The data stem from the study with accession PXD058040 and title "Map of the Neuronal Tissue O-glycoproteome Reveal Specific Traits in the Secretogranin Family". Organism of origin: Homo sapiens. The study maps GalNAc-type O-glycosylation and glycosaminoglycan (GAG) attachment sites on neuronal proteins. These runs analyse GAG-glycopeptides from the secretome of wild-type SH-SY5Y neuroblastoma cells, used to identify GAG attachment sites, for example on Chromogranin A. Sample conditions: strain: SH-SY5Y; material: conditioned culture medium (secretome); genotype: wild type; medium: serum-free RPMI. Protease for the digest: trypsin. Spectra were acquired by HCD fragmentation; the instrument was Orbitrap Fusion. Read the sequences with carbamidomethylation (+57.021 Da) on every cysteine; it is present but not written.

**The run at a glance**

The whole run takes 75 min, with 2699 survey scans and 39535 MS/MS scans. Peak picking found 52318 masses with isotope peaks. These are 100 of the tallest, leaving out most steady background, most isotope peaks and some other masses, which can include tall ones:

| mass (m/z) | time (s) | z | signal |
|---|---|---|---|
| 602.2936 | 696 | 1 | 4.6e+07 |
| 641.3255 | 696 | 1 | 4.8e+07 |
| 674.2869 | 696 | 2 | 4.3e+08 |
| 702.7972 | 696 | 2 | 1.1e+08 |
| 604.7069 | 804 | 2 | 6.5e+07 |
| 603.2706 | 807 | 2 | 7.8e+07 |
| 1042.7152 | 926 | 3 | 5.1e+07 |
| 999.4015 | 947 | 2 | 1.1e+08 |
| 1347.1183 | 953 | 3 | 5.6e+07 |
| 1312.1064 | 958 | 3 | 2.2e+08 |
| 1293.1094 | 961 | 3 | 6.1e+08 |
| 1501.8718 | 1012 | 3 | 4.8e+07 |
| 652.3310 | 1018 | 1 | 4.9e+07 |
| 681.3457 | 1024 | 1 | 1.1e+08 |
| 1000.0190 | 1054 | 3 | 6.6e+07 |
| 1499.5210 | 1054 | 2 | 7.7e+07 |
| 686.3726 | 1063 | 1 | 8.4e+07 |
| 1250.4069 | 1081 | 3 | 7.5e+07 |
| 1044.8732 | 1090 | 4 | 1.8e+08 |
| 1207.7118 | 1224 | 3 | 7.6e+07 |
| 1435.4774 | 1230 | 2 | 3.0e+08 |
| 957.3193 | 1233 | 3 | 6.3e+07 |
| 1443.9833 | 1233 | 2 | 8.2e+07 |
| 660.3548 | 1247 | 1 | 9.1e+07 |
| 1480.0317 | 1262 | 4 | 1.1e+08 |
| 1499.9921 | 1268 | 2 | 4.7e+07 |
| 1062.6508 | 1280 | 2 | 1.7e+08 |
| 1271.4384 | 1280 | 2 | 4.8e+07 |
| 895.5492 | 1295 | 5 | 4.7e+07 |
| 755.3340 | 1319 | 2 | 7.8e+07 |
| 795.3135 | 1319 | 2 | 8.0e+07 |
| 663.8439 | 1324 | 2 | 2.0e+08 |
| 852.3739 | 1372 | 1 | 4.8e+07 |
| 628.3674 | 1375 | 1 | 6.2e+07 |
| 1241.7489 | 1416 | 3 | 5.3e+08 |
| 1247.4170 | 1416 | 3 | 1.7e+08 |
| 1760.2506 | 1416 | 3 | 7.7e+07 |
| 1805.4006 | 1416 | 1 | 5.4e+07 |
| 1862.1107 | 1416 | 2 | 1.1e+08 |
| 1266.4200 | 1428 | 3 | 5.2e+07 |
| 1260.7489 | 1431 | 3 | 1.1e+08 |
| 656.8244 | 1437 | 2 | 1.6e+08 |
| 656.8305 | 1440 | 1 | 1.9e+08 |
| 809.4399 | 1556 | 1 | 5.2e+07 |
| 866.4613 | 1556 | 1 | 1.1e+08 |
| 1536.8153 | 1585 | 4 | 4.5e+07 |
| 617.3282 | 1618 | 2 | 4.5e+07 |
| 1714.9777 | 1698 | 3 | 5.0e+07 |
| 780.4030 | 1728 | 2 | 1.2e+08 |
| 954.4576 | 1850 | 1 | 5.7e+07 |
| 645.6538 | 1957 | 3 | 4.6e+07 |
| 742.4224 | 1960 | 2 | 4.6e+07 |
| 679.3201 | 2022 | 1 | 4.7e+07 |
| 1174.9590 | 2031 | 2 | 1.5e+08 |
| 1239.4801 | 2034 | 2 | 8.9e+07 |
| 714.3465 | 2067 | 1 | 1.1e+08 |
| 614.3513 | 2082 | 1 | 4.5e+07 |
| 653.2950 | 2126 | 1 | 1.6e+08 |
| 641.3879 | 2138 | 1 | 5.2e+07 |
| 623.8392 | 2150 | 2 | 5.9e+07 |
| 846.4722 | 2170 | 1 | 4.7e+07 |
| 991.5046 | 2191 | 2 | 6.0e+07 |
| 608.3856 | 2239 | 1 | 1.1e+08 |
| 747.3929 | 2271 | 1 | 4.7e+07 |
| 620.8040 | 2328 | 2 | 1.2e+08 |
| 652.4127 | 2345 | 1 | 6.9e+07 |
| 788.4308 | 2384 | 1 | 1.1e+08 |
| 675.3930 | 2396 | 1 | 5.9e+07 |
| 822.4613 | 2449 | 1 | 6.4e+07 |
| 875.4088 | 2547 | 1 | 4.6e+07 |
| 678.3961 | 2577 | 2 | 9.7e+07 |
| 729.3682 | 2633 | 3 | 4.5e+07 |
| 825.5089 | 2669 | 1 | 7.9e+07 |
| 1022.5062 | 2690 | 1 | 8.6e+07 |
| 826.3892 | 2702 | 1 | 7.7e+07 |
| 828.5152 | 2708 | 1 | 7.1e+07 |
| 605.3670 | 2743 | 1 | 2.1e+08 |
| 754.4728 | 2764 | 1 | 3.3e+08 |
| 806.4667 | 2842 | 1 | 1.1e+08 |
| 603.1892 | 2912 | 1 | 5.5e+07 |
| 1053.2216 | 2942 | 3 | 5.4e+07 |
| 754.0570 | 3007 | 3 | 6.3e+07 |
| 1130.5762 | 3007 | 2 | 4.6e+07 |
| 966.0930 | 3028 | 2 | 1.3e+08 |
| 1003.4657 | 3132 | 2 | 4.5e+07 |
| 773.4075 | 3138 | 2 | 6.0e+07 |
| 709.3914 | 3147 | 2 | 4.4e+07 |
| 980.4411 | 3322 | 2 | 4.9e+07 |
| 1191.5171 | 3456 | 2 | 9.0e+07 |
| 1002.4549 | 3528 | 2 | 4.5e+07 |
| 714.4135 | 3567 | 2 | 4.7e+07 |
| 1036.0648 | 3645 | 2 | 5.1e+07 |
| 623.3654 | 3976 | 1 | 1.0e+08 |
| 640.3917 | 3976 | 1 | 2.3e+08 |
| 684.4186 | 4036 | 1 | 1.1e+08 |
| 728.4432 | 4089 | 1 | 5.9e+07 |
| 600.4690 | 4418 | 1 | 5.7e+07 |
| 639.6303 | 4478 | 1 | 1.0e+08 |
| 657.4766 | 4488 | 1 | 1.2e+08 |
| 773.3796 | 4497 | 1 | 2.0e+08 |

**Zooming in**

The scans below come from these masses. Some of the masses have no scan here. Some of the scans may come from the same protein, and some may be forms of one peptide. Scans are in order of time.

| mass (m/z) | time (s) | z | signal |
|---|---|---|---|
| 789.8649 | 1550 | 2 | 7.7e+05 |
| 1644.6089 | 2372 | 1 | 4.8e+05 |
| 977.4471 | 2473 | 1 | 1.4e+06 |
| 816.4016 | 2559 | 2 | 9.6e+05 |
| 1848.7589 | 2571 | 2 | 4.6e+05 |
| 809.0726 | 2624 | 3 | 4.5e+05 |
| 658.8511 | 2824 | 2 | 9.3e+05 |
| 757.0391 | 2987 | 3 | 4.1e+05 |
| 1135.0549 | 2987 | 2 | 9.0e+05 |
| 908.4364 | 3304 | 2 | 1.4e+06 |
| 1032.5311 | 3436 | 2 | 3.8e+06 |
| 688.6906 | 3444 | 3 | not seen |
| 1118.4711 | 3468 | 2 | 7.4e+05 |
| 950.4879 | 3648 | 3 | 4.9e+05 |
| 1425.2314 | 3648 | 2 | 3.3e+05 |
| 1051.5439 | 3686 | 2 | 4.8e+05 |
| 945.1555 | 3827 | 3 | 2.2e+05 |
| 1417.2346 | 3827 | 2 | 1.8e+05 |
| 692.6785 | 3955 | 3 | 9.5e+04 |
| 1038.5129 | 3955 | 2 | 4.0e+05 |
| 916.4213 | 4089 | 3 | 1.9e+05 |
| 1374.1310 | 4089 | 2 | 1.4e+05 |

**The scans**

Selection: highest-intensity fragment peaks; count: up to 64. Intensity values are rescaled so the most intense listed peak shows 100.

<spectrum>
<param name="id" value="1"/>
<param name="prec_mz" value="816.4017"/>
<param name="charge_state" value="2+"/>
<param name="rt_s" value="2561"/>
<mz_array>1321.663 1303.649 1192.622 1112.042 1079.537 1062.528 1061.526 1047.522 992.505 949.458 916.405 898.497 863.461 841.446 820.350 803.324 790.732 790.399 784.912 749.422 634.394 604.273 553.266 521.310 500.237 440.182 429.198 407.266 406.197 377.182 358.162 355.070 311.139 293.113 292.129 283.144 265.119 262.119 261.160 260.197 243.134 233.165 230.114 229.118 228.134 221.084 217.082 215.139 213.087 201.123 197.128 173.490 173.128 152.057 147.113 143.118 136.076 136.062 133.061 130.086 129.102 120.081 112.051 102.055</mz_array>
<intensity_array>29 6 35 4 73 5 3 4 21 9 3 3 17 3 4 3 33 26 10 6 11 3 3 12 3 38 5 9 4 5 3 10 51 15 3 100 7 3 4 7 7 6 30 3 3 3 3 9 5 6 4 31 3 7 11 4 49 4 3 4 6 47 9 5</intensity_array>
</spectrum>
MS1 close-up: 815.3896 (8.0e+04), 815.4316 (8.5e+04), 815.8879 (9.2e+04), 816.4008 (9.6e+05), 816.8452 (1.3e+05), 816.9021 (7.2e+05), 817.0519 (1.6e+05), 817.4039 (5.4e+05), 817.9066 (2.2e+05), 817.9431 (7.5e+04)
Labelled peaks: a2 283.144 | y9 1079.537 | b2 311.139 | imm. Y 136.076 | imm. F 120.081 | b3 440.182 | y10 1192.622 | y11 1321.663 | y8 992.505 | y7 863.461 | internal-YE 293.113 | y4 521.310 | y1 147.113 | y5 634.394 | internal-EL-CO 215.139 | y3 407.266 | internal-YE-CO 265.119 | y2 260.197 | internal-EL 243.134 | y11-H2O 1303.649 | internal-LS 201.123 | y1-H2O 129.102 | y6 749.422 | internal-FI-CO 233.165 | imm. E 102.055 | y1-NH3 130.086 | internal-YEL 406.197 | internal-FI 261.160 | y9-H2O 1061.526 | internal-DL 229.118 | b4 553.266 | internal-SE 217.082 | internal-LS-CO 173.128 | internal-LN 228.134 | internal-NF 262.119
Interpretation: FYELSENDLNFIK
Probability correct: 99%
From: Elongation factor 2 (EEF2, P13639)

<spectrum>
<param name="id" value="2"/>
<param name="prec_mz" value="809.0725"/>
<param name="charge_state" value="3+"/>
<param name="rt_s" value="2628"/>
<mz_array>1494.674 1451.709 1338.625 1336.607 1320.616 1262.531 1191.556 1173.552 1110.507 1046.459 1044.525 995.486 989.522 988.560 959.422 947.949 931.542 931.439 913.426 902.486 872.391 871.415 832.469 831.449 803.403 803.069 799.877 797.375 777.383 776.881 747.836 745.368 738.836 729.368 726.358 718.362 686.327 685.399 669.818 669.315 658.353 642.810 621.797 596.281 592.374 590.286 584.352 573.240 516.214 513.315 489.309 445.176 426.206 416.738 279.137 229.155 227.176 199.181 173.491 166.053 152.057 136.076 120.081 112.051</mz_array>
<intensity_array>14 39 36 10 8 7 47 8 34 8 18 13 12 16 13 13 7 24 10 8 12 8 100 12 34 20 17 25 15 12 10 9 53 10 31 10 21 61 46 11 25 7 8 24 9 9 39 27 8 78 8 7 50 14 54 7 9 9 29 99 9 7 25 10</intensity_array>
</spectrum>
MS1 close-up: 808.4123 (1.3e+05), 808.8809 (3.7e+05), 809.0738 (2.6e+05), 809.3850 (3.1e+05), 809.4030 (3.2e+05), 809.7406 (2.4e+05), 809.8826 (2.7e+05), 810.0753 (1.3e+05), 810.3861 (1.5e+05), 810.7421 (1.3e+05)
Labelled peaks: y8 832.469 | y5 513.315 | y7 685.399 | y6 584.352 | precursor-NH3+++ 803.403 | b10 1110.507 | imm. F 120.081 | y13++ 658.353 | precursor-H2O+++ 803.069 | y10 988.560 | y8++ 416.738 | b14 1494.674 | b9 995.486 | b12 1336.607 | y9 931.542 | imm. Y 136.076
Interpretation: VLLNDGGYYDPETGVFTAPLAGR
Probability correct: 90%
From: EMILIN-1 (EMILIN1, Q9Y6C2)

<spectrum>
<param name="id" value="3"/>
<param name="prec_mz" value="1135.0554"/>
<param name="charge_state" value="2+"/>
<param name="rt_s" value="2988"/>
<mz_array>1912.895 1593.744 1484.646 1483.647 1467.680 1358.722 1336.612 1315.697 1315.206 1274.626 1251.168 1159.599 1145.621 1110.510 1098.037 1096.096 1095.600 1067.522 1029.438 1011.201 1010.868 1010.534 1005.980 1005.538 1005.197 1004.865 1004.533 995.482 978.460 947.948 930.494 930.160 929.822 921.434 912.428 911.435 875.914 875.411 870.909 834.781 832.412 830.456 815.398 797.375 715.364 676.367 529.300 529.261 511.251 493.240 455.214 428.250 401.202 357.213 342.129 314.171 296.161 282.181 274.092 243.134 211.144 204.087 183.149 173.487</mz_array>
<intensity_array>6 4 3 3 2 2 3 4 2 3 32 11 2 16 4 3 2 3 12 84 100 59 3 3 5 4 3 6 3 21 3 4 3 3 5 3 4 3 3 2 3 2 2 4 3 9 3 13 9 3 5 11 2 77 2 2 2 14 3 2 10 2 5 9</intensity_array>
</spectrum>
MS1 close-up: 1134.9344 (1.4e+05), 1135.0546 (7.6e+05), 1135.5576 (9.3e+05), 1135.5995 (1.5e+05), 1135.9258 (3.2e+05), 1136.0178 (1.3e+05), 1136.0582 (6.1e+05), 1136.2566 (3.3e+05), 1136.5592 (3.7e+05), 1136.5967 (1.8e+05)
Compared with scan 2, the neutral mass is about 156.10 Da lighter. Recurring here: that scan's b9, b10 and b12. Moved by the same mass: scan 2's y5 to 357.213 (y4 here), y6 to 428.250 (y5 here), y7 to 529.300 (y6 here), y8 to 676.367 (y7 here).
Labelled peaks: y4 357.213 | b10 1110.510 | internal-APL 282.181 | y12 1159.599 | y5 428.250 | y7 676.367 | b18 1912.895 | b9 995.482 | b15 1593.744 | y6 529.300 | y13 1274.626 | b12 1336.612 | b9-NH3 978.460 | internal-DPE 342.129 | b8-NH3 815.398
Interpretation: VLLNDGGYYDPETGVFTAPLAG
Probability correct: 90%
From: EMILIN-1 (EMILIN1, Q9Y6C2)

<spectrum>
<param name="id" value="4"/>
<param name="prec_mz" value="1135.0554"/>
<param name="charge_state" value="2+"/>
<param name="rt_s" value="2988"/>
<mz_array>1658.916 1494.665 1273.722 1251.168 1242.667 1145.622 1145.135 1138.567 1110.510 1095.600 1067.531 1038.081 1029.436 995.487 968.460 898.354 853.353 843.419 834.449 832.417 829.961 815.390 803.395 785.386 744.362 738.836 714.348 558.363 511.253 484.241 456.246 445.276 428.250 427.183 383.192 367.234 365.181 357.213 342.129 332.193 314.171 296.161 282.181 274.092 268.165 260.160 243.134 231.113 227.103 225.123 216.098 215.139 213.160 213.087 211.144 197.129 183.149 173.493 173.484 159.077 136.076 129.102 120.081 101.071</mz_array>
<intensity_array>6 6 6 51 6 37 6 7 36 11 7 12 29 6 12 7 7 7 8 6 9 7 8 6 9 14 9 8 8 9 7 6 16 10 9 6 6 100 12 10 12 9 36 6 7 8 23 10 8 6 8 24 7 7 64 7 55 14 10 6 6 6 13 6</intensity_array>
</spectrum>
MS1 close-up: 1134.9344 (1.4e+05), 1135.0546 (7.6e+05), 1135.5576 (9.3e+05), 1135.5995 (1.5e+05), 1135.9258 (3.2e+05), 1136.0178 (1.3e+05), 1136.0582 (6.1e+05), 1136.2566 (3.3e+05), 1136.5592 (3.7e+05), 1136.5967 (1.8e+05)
Same precursor as scan 3 and at about the same time. The peaks in common include scan 3's b9, b10, y4 and y5.
Labelled peaks: y4 357.213 | internal-APL 282.181 | b10 1110.510 | y5 428.250 | imm. F 120.081 | internal-DPE 342.129 | internal-PETGV 484.241 | y3 260.160 | internal-LLND 456.246 | b2 213.160 | b8-NH3 815.390 | b8 832.417 | imm. Y 136.076 | b9 995.487 | b14 1494.665
Interpretation: VLLNDGGYYDPETGVFTAPLAG
Probability correct: 90%
From: EMILIN-1 (EMILIN1, Q9Y6C2)

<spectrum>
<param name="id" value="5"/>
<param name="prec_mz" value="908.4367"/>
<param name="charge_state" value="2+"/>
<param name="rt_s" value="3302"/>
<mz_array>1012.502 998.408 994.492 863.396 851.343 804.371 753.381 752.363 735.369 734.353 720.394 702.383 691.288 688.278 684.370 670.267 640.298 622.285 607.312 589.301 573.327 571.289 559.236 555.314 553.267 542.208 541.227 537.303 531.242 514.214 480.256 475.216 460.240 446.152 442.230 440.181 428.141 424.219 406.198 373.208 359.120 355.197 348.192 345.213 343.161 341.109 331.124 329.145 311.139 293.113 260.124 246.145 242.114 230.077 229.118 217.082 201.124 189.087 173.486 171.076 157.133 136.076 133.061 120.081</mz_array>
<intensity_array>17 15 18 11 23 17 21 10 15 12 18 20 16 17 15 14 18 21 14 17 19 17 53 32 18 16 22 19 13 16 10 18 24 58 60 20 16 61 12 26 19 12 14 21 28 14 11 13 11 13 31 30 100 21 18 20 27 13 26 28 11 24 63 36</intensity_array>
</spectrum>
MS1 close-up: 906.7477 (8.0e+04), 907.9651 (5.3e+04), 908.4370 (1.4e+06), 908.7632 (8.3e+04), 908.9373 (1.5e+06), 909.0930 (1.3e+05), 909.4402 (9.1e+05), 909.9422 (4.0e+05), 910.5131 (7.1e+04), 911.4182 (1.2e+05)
Labelled peaks: b3-H2O 242.114 | y1 133.061 | b5-H2O 442.230 | internal-SEND 446.152 | imm. F 120.081 | b6-H2O 555.314 | b3 260.124 | y2 246.145 | b2-H2O 171.076 | y3-H2O 343.161 | internal-IS 201.124 | b4 373.208 | b5 460.240 | imm. Y 136.076 | internal-ND 230.077 | a4 345.213 | internal-SE 217.082 | internal-FYE 440.181 | b7-H2O 702.383 | b6 573.327 | internal-END 359.120 | y2-NH3 229.118 | b9-H2O 994.492 | internal-LFYE 553.267 | y4 475.216 | b7 720.394 | b9 1012.502 | y7 804.371 | y6 691.288 | internal-END-H2O 341.109 | internal-SLF 348.192 | b2 189.087 | internal-YE 293.113 | internal-YEL 406.198 | b4-H2O 355.197 | internal-FY 311.139 | internal-SEN 331.124
Interpretation: STAISLFYELSENDLN
Probability correct: 99%
From: Elongation factor 2 (EEF2, P13639)

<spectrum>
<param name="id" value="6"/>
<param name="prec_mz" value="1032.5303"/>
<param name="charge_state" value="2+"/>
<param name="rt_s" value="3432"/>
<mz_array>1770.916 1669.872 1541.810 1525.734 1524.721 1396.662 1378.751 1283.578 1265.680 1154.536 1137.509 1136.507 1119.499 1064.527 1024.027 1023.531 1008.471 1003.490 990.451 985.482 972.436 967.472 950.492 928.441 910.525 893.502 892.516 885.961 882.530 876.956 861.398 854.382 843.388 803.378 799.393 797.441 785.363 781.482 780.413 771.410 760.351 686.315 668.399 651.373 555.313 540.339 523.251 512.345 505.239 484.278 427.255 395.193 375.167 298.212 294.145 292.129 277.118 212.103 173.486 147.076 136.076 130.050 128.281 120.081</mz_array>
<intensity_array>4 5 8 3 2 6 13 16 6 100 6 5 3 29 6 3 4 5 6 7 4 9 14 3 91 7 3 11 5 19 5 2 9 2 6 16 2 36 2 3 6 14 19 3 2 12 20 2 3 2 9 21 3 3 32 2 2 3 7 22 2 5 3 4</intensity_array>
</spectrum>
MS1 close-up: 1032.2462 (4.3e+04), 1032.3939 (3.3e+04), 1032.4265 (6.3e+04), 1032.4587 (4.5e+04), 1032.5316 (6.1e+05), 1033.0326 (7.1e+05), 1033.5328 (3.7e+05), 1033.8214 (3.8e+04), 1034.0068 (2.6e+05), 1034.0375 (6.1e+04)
Labelled peaks: y9 1154.536 | b8 910.525 | b7 781.482 | y2 294.145 | y1 147.076 | y3 395.193 | y4 523.251 | b6 668.399 | y10 1283.578 | y5 686.315 | b12 1378.751 | b5 540.339 | b4 427.255 | b13 1541.810 | b8-NH3 893.502 | internal-PEELYQ 760.351 | precursor-H2O++ isotope 1024.027 | y11 1396.662 | y6 799.393 | y9-NH3 1137.509 | y1-NH3 130.050 | a8 882.530 | b14 1669.872 | imm. F 120.081 | b15 1770.916 | y7 928.441 | b3 298.212 | b8-H2O 892.516 | precursor-H2O++ 1023.531 | y4-H2O 505.239 | y12 isotope 1525.734 | b6-NH3 651.373 | y12 1524.721 | imm. Y 136.076 | y2-NH3 277.118 | internal-YQ 292.129 | a5 512.345 | internal-LELQ 484.278
Interpretation: ALLELQLEPEELYQTFQ
Probability correct: 99%
From: Elongation factor 2 (EEF2, P13639)

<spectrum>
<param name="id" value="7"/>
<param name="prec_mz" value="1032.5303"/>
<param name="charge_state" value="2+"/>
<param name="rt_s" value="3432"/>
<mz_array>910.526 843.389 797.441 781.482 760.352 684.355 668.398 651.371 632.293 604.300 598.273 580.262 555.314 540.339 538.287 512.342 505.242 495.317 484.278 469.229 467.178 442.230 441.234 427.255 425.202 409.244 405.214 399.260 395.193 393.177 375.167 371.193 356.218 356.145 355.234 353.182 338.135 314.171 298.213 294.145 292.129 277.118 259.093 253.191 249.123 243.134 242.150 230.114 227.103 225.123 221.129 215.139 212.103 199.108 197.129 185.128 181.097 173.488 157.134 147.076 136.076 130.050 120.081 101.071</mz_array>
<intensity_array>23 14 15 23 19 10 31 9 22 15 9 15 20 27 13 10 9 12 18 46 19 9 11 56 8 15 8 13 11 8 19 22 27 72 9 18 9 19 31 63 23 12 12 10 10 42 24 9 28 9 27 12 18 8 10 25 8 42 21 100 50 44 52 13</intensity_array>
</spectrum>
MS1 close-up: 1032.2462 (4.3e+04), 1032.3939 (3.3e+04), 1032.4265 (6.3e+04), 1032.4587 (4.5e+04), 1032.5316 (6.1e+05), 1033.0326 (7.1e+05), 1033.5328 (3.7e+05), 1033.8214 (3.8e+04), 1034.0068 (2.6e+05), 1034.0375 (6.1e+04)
The same precursor as scan 6 and at about the same time. The peaks in common include that scan's b4, b5, b6, b7, b8, y1, y2 and y3.
Labelled peaks: y1 147.076 | internal-EPE 356.145 | y2 294.145 | b4 427.255 | imm. F 120.081 | imm. Y 136.076 | internal-LEPE 469.229 | y1-NH3 130.050 | internal-LE 243.134 | b6 668.398 | b3 298.213 | internal-EP 227.103 | internal-TF-CO 221.129 | internal-LLE 356.218 | b5 540.339 | b2 185.128 | internal-LQ 242.150 | internal-YQ 292.129 | b8 910.526 | b7 781.482 | internal-PEELY 632.293 | internal-ELQ 371.193 | a2 157.134 | internal-PEELYQ 760.352 | internal-YQT-H2O 375.167 | internal-QT-H2O 212.103 | internal-LELQ 484.278 | internal-ELQ-H2O 353.182 | b4-H2O 409.244 | imm. Q 101.071 | a4 399.260 | internal-LE-CO 215.139 | y2-NH3 277.118 | internal-EE 259.093 | y3 395.193 | a5 512.342 | internal-TF 249.123 | y4-H2O 505.242 | b6-NH3 651.371 | internal-LE-H2O 225.123 | internal-QT 230.114 | internal-EPE-H2O 338.135 | internal-LQL 355.234 | internal-LYQ 405.214 | internal-EP-CO 199.108 | internal-YQT 393.177
Interpretation: ALLELQLEPEELYQTFQ
Probability correct: 99%
From: Elongation factor 2 (EEF2, P13639)

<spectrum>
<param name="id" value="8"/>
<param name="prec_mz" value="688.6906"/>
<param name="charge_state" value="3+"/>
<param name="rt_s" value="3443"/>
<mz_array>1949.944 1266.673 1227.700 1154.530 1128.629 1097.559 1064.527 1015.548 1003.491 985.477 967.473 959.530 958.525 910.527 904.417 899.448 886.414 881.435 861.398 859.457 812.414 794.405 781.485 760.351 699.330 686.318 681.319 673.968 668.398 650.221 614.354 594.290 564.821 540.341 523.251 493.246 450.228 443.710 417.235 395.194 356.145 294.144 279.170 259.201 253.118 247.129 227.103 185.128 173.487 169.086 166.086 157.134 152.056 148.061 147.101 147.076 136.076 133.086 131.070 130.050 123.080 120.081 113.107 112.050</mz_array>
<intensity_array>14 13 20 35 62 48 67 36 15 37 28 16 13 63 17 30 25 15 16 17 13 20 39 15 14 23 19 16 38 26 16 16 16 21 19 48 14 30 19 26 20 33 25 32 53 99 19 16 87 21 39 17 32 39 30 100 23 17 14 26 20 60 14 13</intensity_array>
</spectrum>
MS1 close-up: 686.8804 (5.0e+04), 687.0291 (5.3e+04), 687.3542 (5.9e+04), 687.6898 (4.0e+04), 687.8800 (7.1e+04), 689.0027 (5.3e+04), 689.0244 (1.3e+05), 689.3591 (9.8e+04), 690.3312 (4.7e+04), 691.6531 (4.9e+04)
The same neutral mass as scan 6, in a different charge state and at about the same time. Recurring here: that scan's b7, b8, y1, y2, y3, y4, y5 and y9.
Labelled peaks: y1 147.076 | b8 910.527 | imm. F 120.081 | b7 781.485 | b6 668.398 | y9 1154.530 | y2 294.144 | y3 395.194 | y1-NH3 130.050 | y5 686.318 | imm. Y 136.076 | b5 540.341 | internal-EPE 356.145 | y4 523.251 | a2 157.134 | b2 185.128 | internal-PEELYQ 760.351
Interpretation: ALLELQLEPEELYQTFQ
Probability correct: 99%
From: Elongation factor 2 (EEF2, P13639)

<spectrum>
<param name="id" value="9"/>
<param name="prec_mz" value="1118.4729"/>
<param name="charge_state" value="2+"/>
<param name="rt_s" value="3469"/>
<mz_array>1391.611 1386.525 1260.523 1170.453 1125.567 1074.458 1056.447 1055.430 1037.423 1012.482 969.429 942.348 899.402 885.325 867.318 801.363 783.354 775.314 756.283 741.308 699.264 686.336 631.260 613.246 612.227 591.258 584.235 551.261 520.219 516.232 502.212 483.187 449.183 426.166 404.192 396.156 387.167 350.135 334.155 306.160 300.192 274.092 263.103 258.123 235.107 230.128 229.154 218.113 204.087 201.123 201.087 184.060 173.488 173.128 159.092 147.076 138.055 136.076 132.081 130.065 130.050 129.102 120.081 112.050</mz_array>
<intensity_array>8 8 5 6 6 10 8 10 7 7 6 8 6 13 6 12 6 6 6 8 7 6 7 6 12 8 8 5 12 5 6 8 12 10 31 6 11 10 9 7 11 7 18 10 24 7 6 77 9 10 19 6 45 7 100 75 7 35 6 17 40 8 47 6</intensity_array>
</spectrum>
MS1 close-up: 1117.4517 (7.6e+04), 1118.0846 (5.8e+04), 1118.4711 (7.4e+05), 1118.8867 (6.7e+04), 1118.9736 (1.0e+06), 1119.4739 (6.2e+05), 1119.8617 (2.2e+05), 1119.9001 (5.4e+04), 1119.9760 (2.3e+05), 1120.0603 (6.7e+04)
Labelled peaks: imm. W 159.092 | y2 218.113 | y1 147.076 | imm. F 120.081 | y1-NH3 130.050 | imm. Y 136.076 | y3 404.192 | a2 235.107 | y2-NH3 201.087 | b2 263.103 | b8 885.325 | internal-DFW 449.183 | internal-ADFW 520.219 | b5 612.227 | y3-NH3 387.167 | b10 1055.430 | b3 426.166 | internal-WA 258.123 | internal-YGE 350.135 | internal-FW 334.155 | a5 584.235 | b9 942.348 | b4 483.187 | b13 1386.525 | internal-FW-CO 306.160 | b6 699.264 | internal-WA-CO 230.128 | b10-H2O 1037.423 | b7 756.283 | b11 1170.453 | b8-H2O 867.318 | y4 551.261
Interpretation: DFYGESGEGLDDTLADFWAQ
Probability correct: 99%
From: Glypican-2 (GPC2, Q8N158)

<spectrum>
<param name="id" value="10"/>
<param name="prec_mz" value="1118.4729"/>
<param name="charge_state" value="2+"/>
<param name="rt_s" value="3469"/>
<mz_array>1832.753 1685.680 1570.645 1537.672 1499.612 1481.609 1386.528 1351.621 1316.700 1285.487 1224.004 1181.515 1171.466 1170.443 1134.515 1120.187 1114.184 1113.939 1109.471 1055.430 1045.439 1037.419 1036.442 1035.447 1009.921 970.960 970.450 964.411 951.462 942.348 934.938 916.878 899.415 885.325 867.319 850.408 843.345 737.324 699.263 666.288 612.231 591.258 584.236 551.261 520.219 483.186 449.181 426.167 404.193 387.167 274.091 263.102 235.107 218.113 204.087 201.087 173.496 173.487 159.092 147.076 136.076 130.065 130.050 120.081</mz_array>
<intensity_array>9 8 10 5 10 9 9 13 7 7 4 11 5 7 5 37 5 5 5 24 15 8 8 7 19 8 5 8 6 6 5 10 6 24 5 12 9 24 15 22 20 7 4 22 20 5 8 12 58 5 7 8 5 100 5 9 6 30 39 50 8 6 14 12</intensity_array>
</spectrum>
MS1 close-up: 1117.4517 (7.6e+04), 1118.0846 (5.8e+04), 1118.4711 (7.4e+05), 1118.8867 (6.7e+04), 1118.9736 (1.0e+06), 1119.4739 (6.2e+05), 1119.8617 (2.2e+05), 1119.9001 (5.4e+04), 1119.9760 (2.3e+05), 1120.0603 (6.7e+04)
The same precursor as scan 9 and at about the same time. Shared peaks include scan 9's b9, b10, b11, b13, y1, y2, y3 and y4.
Labelled peaks: y2 218.113 | y3 404.193 | y1 147.076 | imm. W 159.092 | y6 737.324 | b8 885.325 | b10 1055.430 | y5 666.288 | y4 551.261 | b5 612.231 | internal-ADFW 520.219 | b6 699.263 | y1-NH3 130.050 | y12 1351.621 | imm. F 120.081 | b3 426.167 | y7 850.408 | y10 1181.515 | b15 1570.645 | b14 1499.612 | b17 1832.753 | y2-NH3 201.087 | b13 1386.528 | b14-H2O 1481.609 | b10-H2O 1037.419 | b2 263.102 | imm. Y 136.076 | internal-DFW 449.181 | b16 1685.680 | b11 1170.443 | b12 1285.487 | y8 951.462 | b9 942.348 | b4 483.186 | y14 1537.672 | y3-NH3 387.167 | b8-H2O 867.319 | a2 235.107 | precursor-H2O++ 1109.471 | a5 584.236
Interpretation: DFYGESGEGLDDTLADFWAQ
Probability correct: 99%
From: Glypican-2 (GPC2, Q8N158)

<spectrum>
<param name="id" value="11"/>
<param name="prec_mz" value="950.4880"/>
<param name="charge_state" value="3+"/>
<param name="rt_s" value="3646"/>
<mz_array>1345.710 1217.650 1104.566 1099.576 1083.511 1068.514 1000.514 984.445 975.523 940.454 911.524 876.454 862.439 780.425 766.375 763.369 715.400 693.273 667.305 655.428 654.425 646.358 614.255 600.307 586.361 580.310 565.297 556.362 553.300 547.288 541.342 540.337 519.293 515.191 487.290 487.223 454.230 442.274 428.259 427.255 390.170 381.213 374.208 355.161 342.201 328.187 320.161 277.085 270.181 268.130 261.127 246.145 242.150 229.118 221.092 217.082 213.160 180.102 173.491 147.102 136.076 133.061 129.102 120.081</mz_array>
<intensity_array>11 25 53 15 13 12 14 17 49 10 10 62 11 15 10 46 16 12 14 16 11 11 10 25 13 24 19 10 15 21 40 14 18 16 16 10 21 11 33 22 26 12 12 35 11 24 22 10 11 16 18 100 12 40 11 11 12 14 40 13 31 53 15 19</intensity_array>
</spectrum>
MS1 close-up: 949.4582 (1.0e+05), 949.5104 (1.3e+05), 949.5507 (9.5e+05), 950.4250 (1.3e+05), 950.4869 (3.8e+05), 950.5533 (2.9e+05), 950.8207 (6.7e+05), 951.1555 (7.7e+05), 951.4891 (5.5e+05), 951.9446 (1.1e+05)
Labelled peaks: y2 246.145 | b7 876.454 | y1 133.061 | b9 1104.566 | b8 975.523 | b6 763.369 | y2-NH3 229.118 | internal-PEQ 355.161 | imm. Y 136.076 | b3 390.170 | b10 1217.650 | b5 600.307 | y3-NH3 328.187 | internal-YGV 320.161 | internal-PEQV 454.230 | y5 565.297 | b2 261.127 | internal-PIYLVE 715.400 | internal-QCPE 515.191 | internal-PIYL 487.290 | internal-PEQVV 553.300 | internal-PIYLV 586.361 | internal-PIY 374.208 | internal-IQ 242.150 | internal-LV 213.160 | internal-YG 221.092 | b11 1345.710 | internal-LVE 342.201 | internal-GVL 270.181 | b8-CH4SO 911.524 | internal-M(ox)E 277.085 | b4 487.223
Interpretation: LM(ox)EPIYLVEIQCPEQVVGGIYGVLN
Probability correct: 99%
From: Elongation factor 2 (EEF2, P13639)

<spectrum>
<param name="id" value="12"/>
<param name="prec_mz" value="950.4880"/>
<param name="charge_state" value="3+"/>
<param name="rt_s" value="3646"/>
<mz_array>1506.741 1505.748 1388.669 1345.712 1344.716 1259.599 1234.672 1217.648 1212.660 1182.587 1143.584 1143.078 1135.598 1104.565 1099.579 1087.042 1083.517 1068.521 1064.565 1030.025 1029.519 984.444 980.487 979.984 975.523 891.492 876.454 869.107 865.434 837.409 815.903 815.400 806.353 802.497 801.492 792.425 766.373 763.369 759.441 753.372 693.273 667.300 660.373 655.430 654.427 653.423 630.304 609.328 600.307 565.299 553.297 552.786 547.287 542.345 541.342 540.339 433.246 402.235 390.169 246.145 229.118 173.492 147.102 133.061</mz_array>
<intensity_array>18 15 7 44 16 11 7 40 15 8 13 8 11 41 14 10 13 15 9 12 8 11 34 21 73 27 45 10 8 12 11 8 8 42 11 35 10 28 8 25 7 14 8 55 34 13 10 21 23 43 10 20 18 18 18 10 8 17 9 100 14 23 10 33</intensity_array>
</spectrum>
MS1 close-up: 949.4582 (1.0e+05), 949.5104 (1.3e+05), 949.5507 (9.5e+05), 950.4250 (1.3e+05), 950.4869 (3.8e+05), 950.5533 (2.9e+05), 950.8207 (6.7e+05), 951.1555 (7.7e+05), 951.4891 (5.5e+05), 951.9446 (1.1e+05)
The same precursor as scan 11 and at about the same time. The peaks in common include that scan's b7, b8, b9, b10, b11, y1, y2 and y5.
Labelled peaks: y2 246.145 | b8 975.523 | b7 876.454 | b11 1345.712 | y5 565.299 | b9 1104.565 | b10 1217.648 | y8 792.425 | y1 133.061 | b6 763.369 | y9 891.492 | b5 600.307 | b12 isotope 1506.741 | y4 402.235 | y13 1344.716 | b12 1505.748 | y2-NH3 229.118 | internal-PEQVV 553.297 | b3 390.169 | internal-IYGV 433.246
Interpretation: LM(ox)EPIYLVEIQCPEQVVGGIYGVLN
Probability correct: 99%
From: Elongation factor 2 (EEF2, P13639)

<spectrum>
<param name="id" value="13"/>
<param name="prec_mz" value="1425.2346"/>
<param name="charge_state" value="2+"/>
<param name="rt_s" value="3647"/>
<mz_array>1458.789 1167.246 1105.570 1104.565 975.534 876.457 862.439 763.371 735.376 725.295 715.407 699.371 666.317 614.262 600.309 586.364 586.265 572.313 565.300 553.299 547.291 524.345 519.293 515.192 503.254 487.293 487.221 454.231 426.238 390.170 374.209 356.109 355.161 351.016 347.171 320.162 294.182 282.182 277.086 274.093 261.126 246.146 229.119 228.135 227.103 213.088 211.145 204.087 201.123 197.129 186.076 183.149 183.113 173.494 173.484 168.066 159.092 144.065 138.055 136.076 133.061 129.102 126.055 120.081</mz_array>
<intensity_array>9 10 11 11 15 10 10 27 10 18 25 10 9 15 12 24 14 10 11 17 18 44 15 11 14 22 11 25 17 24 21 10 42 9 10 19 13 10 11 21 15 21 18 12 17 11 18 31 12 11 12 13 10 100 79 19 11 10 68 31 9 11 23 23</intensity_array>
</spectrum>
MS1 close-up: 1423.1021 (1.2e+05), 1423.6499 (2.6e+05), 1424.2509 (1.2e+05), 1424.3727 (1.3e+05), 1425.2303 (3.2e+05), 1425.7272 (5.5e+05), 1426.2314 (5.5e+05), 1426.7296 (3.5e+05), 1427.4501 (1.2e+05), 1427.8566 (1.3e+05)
Same neutral mass as scan 11, at another charge and at about the same time. Shared peaks include scan 11's b5, b6, b7, b8, b9, y1, y2 and y5.
Labelled peaks: imm. Y 136.076 | b6 763.371 | b3 390.170 | y2 246.146 | y2-NH3 229.119 | b2 261.126 | b8 975.534 | y2-H2O 228.135 | b5 600.309 | b4 487.221 | b9 isotope 1105.570 | y5 565.300 | b2-CH4SO 197.129 | b9 1104.565 | a5 572.313 | b6-CH4SO 699.371 | b7 876.457 | a6 735.376 | y1 133.061
Interpretation: LM(ox)EPIYLVEIQCPEQVVGGIYGVLN
Probability correct: 85%
From: Elongation factor 2 (EEF2, P13639)

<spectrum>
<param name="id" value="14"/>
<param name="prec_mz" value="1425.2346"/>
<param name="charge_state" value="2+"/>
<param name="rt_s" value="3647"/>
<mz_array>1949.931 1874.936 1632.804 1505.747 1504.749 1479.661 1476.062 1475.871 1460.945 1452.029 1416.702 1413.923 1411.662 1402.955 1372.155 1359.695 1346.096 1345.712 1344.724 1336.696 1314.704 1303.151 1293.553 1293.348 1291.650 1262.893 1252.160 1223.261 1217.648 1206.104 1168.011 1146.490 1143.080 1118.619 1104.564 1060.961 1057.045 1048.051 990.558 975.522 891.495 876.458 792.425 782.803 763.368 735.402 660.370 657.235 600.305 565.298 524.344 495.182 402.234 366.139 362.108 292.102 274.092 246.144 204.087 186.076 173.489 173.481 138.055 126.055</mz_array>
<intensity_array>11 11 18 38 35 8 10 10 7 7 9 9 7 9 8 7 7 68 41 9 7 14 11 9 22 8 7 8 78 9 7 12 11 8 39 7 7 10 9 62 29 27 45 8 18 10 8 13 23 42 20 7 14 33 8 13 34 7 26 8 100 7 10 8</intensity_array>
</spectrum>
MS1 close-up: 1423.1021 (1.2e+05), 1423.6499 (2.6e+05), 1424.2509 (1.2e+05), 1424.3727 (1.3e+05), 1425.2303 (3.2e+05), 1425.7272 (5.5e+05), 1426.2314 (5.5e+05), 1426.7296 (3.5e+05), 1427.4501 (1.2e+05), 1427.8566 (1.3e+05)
Same precursor as scan 13 and at about the same time. Recurring here: that scan's b5, b6, b7, b8, b9, y2 and y5.
Labelled peaks: b10 1217.648 | b11 1345.712 | b8 975.522 | y8 792.425 | y5 565.298 | y13 1344.724 | b9 1104.564 | b12 1505.747 | y14 1504.749 | y9 891.495 | b7 876.458 | b5 600.305 | y15 1632.804 | b6 763.368 | y4 402.234 | y17 1874.936 | y7 735.402 | y10 990.558 | precursor-NH3++ 1416.702 | y11 1118.619 | y2 246.144
Interpretation: LM(ox)EPIYLVEIQCPEQVVGGIYGVLN
Probability correct: 98%
From: Elongation factor 2 (EEF2, P13639)

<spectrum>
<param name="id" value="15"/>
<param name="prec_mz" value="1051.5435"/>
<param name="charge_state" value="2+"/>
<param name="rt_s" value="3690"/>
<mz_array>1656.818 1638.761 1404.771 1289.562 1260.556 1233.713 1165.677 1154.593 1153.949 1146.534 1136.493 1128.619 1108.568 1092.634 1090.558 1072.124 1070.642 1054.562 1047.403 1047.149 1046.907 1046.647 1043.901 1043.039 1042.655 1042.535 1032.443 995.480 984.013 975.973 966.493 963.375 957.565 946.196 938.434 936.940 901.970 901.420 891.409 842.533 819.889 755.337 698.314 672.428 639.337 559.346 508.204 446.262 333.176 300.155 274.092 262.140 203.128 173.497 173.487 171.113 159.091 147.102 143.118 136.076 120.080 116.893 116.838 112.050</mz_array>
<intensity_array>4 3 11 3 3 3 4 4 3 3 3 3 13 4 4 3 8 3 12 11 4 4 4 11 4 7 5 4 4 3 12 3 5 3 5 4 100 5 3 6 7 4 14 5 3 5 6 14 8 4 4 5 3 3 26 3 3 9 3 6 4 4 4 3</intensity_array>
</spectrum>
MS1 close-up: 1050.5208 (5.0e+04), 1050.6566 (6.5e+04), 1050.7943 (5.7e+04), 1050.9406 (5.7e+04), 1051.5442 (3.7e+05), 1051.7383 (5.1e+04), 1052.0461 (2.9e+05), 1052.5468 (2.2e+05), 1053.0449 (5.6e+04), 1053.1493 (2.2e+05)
Labelled peaks: y16++ 901.970 | b6 698.314 | y4 446.262 | y17++ 966.493 | precursor-NH3++ 1043.039 | y13 1404.771 | y3 333.176 | y10 1070.642 | precursor-H2O++ 1042.535 | imm. Y 136.076 | y8 842.533 | y5 559.346 | y9 957.565 | y2 262.140 | b9 1032.443 | y6 672.428 | b7 755.337 | b15 1656.818 | b3 300.155 | y11 1233.713 | imm. W 159.091 | b11 1260.556 | a2 143.118 | b2 171.113
Interpretation: GLEPDWGNYLDGLLILADK
Probability correct: 99%
From: Glypican-2 (GPC2, Q8N158)

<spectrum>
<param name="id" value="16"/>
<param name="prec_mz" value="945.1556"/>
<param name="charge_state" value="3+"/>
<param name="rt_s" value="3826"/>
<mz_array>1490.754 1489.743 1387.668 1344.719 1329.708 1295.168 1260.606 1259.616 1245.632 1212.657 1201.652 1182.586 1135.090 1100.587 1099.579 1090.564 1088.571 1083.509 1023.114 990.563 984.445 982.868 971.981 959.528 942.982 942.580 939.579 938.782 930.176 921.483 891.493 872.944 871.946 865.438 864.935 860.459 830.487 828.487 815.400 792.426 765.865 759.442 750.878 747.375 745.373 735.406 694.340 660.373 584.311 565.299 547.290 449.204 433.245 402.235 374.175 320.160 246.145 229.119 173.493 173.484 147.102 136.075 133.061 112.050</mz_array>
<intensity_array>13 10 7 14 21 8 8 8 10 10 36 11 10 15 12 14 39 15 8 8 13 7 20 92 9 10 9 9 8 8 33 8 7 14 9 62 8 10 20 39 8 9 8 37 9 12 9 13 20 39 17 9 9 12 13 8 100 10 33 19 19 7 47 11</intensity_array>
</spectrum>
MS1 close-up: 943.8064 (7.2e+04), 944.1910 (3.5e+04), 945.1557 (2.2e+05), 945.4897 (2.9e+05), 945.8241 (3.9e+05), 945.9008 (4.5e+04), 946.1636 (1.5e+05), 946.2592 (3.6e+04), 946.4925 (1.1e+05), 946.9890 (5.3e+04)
Relative to scan 11, this peptide measures about 16.00 Da lighter. The peaks in common include that scan's y1, y2 and y5. Shifted by that mass: scan 11's b3 to 374.175, b5 to 584.311, b6 to 747.375, b7 to 860.459, b8 to 959.528.
Labelled peaks: y2 246.145 | b8 959.528 | b7 860.459 | y1 133.061 | y8 792.426 | y5 565.299 | b9 1088.571 | b6 747.375 | b10 1201.652 | y9 891.493 | b11 1329.708 | b5 584.311 | y13 1344.719 | b12 isotope 1490.754 | b3 374.175 | y7 735.406 | y4 402.235 | b12 1489.743 | y2-NH3 229.119 | internal-IYGV 433.245 | internal-YGV 320.160 | y10 990.563 | imm. Y 136.075
Interpretation: LMEPIYLVEIQCPEQVVGGIYGVLN
Probability correct: 99%
From: Elongation factor 2 (EEF2, P13639)

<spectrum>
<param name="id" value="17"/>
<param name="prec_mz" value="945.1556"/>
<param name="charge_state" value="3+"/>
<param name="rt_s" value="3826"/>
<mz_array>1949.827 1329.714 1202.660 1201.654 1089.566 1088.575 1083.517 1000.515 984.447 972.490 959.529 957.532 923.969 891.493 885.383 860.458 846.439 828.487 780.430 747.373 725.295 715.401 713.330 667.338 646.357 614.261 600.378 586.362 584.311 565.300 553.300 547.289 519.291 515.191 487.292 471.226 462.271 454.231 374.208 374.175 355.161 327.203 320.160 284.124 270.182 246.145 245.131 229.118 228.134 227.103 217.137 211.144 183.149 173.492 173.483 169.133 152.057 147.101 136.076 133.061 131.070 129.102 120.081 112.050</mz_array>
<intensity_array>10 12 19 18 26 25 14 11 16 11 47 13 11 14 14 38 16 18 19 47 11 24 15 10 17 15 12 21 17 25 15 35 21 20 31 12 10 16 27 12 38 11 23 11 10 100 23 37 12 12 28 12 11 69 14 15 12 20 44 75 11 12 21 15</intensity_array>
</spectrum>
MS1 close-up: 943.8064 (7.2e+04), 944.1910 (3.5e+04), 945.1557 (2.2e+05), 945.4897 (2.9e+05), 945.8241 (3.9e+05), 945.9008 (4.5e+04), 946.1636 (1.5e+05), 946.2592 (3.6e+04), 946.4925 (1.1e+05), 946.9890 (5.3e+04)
The same precursor as scan 16 and at about the same time. The peaks in common include that scan's b8, b9, b10, b11, y1, y2, y5 and y9.
Labelled peaks: y2 246.145 | y1 133.061 | b6 747.373 | b8 959.529 | imm. Y 136.076 | internal-PEQ 355.161 | b7 860.458 | y2-NH3 229.118 | internal-PIYL 487.292 | a2 217.137 | internal-PIY 374.208 | b9 1088.575 | y5 565.300 | internal-PIYLVE 715.401 | internal-YGV 320.160 | b2 245.131 | internal-PIYLV 586.362 | internal-QCPE 515.191 | b10 isotope 1202.660 | b10 1201.654 | b5 584.311 | internal-PEQV 454.231 | internal-PEQVV 553.300 | y9 891.493 | b11 1329.714 | b3 374.175 | internal-EP 227.103 | y2-H2O 228.134 | internal-PI 211.144 | b4 471.226 | internal-PI-CO 183.149 | y3-H2O 327.203 | internal-GVL 270.182
Interpretation: LMEPIYLVEIQCPEQVVGGIYGVLN
Probability correct: 99%
From: Elongation factor 2 (EEF2, P13639)

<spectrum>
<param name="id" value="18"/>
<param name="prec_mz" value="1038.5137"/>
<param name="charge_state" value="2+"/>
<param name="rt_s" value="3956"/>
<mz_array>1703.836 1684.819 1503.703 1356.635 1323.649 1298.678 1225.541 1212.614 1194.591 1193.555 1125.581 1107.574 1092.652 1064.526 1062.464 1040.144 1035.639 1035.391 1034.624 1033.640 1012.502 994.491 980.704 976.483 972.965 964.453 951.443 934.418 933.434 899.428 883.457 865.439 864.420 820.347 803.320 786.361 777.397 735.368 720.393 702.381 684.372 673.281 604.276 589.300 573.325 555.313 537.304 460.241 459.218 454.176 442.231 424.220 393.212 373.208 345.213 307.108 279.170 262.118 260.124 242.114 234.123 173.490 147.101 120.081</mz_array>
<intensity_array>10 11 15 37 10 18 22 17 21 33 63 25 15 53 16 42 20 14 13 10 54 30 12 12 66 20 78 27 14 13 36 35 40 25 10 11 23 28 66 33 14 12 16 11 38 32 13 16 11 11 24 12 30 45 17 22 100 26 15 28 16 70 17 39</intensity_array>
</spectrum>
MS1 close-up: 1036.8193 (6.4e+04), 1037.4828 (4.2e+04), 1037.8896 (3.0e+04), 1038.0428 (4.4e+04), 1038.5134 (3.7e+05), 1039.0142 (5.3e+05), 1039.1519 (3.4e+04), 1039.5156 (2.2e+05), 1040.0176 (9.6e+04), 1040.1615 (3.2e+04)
Compared with scan 5, this peptide measures about 260.15 Da heavier. Recurring here: that scan's b3, b4, b5, b6, b7 and b9. Moved by the same mass: scan 5's y1 to 393.212 (y3 here), y4 to 735.368 (y6 here), y6 to 951.443 (y8 here), y7 to 1064.526 (y9 here).
Labelled peaks: y2 279.170 | y8 951.443 | b7 720.393 | b10 1125.581 | b9 1012.502 | y9 1064.526 | b4 373.208 | imm. F 120.081 | b6 573.325 | y11 1356.635 | b8 883.457 | b8-H2O 865.439 | b7-H2O 702.381 | b6-H2O 555.313 | b9-H2O 994.491 | y3 393.212 | b3-H2O 242.114 | y6 735.368 | y8-NH3 934.418 | internal-NF 262.118 | b10-H2O 1107.574 | b5-H2O 442.231 | b11 1212.614 | a4 345.213 | b5 460.241 | internal-NF-CO 234.123 | y12 1503.703 | b3 260.124 | y8-H2O 933.434 | internal-LFY 424.220 | b12-H2O 1323.649
Interpretation: STAISLFYELSENDLNFI
Probability correct: 99%
From: Elongation factor 2 (EEF2, P13639)

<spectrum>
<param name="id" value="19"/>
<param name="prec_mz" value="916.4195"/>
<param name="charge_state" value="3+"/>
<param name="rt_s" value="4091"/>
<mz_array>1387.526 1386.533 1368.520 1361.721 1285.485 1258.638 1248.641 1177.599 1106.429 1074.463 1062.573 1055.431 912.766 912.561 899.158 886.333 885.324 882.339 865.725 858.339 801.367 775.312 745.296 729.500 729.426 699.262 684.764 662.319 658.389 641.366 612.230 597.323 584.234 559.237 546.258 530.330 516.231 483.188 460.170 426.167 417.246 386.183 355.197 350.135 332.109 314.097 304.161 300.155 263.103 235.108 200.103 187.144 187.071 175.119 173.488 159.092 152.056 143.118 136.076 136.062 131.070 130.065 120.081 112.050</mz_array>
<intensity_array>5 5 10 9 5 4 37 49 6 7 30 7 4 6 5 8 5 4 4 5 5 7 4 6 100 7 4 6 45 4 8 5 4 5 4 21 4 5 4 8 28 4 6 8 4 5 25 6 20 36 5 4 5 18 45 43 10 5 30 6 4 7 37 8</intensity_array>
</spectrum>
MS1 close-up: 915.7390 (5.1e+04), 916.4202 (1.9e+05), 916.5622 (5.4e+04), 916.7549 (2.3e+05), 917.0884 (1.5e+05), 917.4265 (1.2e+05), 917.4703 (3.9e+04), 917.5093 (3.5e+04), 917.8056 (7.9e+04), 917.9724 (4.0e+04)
Against scan 9, the neutral mass is about 511.31 Da heavier. Recurring here: that scan's b2, b3, b4, b5, b6, b8, b10 and b13. Shifted by that mass: scan 9's y1 to 658.389 (y5 here), y2 to 729.426 (y6 here), y4 to 1062.573 (y8 here).
Labelled peaks: y6 729.426 | y9 1177.599 | y5 658.389 | imm. W 159.092 | imm. F 120.081 | y10 1248.641 | a2 235.108 | imm. Y 136.076 | y8 1062.573 | y3 417.246 | y2 304.161 | y4 530.330 | b2 263.103 | y1 175.119 | b13-H2O 1368.520 | y11 1361.721 | b3 426.167 | internal-YGE 350.135 | b5 612.230 | b10 1055.431 | b6 699.262 | internal-EGL 300.155 | internal-DDT-H2O 314.097 | b8 885.324 | b12 1285.485 | b4 483.188 | internal-GE 187.071 | b13 isotope 1387.526 | internal-AQ 200.103 | b13 1386.533 | internal-DDT 332.109 | y5-NH3 641.366 | a5 584.234 | internal-WAQ 386.183
Interpretation: DFYGESGEGLDDTLADFWAQLLER
Probability correct: 99%
From: Glypican-2 (GPC2, Q8N158)

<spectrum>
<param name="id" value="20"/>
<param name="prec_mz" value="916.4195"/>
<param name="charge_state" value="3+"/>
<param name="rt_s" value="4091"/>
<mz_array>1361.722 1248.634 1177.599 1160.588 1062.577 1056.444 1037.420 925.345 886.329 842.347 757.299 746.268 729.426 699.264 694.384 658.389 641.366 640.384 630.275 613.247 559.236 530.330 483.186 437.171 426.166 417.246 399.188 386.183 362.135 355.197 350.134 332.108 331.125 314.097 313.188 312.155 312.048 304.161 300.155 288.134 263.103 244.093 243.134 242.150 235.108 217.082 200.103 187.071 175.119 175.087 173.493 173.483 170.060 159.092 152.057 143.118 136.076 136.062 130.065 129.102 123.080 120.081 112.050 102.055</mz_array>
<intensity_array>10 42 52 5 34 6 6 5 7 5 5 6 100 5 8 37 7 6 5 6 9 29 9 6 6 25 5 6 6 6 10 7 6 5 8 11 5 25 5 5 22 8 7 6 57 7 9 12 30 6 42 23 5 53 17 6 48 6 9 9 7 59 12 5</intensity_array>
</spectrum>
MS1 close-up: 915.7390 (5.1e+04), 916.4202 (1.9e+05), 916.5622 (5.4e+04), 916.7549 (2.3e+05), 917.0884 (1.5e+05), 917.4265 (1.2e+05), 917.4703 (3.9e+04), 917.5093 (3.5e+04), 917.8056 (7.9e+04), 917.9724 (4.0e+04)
Same precursor as scan 19 and at about the same time. The peaks in common include scan 19's y3, y4, y5, y6, y8, y9, y10 and y11.
Labelled peaks: y6 729.426 | imm. F 120.081 | a2 235.108 | imm. W 159.092 | y9 1177.599 | imm. Y 136.076 | y10 1248.634 | y5 658.389 | y8 1062.577 | y1 175.119 | y4 530.330 | y2 304.161 | y3 417.246 | b2 263.103 | internal-GE 187.071 | internal-YGE 350.134 | y11 1361.722 | internal-AQ 200.103 | b4 483.186 | internal-GEG 244.093 | internal-AQL 313.188 | internal-DDT 332.108 | y5-NH3 641.366 | internal-LE 243.134 | internal-ES 217.082 | b3 426.166 | internal-WAQ 386.183 | y5-H2O 640.384 | internal-GESG 331.125 | internal-QL 242.150 | b10-H2O 1037.420 | b6 699.264 | internal-EGL 300.155 | internal-DDT-H2O 314.097 | imm. E 102.055
Interpretation: DFYGESGEGLDDTLADFWAQLLER
Probability correct: 99%
From: Glypican-2 (GPC2, Q8N158)

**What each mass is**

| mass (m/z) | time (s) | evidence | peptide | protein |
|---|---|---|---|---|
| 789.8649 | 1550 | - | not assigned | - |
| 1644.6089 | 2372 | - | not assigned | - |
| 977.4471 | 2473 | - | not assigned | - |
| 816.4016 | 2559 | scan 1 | FYELSENDLNFIK | EEF2 |
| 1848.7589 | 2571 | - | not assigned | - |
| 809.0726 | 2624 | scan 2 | VLLNDGGYYDPETGVFTAPLAGR | EMILIN1 |
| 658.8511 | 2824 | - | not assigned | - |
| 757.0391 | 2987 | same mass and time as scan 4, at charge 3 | VLLNDGGYYDPETGVFTAPLAG | EMILIN1 |
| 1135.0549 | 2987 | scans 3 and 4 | VLLNDGGYYDPETGVFTAPLAG | EMILIN1 |
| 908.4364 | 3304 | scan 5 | STAISLFYELSENDLN | EEF2 |
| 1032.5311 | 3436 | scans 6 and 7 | ALLELQLEPEELYQTFQ | EEF2 |
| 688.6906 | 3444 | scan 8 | ALLELQLEPEELYQTFQ | EEF2 |
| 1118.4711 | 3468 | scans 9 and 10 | DFYGESGEGLDDTLADFWAQ | GPC2 |
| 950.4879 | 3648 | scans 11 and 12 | LM(ox)EPIYLVEIQCPEQVVGGIYGVLN | EEF2 |
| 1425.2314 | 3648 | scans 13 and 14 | LM(ox)EPIYLVEIQCPEQVVGGIYGVLN | EEF2 |
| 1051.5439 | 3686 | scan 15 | GLEPDWGNYLDGLLILADK | GPC2 |
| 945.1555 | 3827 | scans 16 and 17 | LMEPIYLVEIQCPEQVVGGIYGVLN | EEF2 |
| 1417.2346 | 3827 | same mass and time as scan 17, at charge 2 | LMEPIYLVEIQCPEQVVGGIYGVLN | EEF2 |
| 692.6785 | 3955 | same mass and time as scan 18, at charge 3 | STAISLFYELSENDLNFI | EEF2 |
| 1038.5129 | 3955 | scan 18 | STAISLFYELSENDLNFI | EEF2 |
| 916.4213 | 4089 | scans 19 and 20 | DFYGESGEGLDDTLADFWAQLLER | GPC2 |
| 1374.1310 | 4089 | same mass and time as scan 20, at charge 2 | DFYGESGEGLDDTLADFWAQLLER | GPC2 |

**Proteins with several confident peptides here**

- Scans 1, 5, 6, 7, 8, 11, 12, 13, 14, 16, 17 and 18: 5 peptides of Elongation factor 2 (EEF2, P13639). These scans cover residues 72-90, 163-179 and 740-764 of its 858 residues.
- Scans 2, 3 and 4: 2 peptides of EMILIN-1 (EMILIN1, Q9Y6C2). These scans cover residues 892-914 of its 1016 residues.
- Scans 9, 10, 15, 19 and 20: 3 peptides of Glypican-2 (GPC2, Q8N158). These scans cover residues 150-173 and 288-306 of its 579 residues.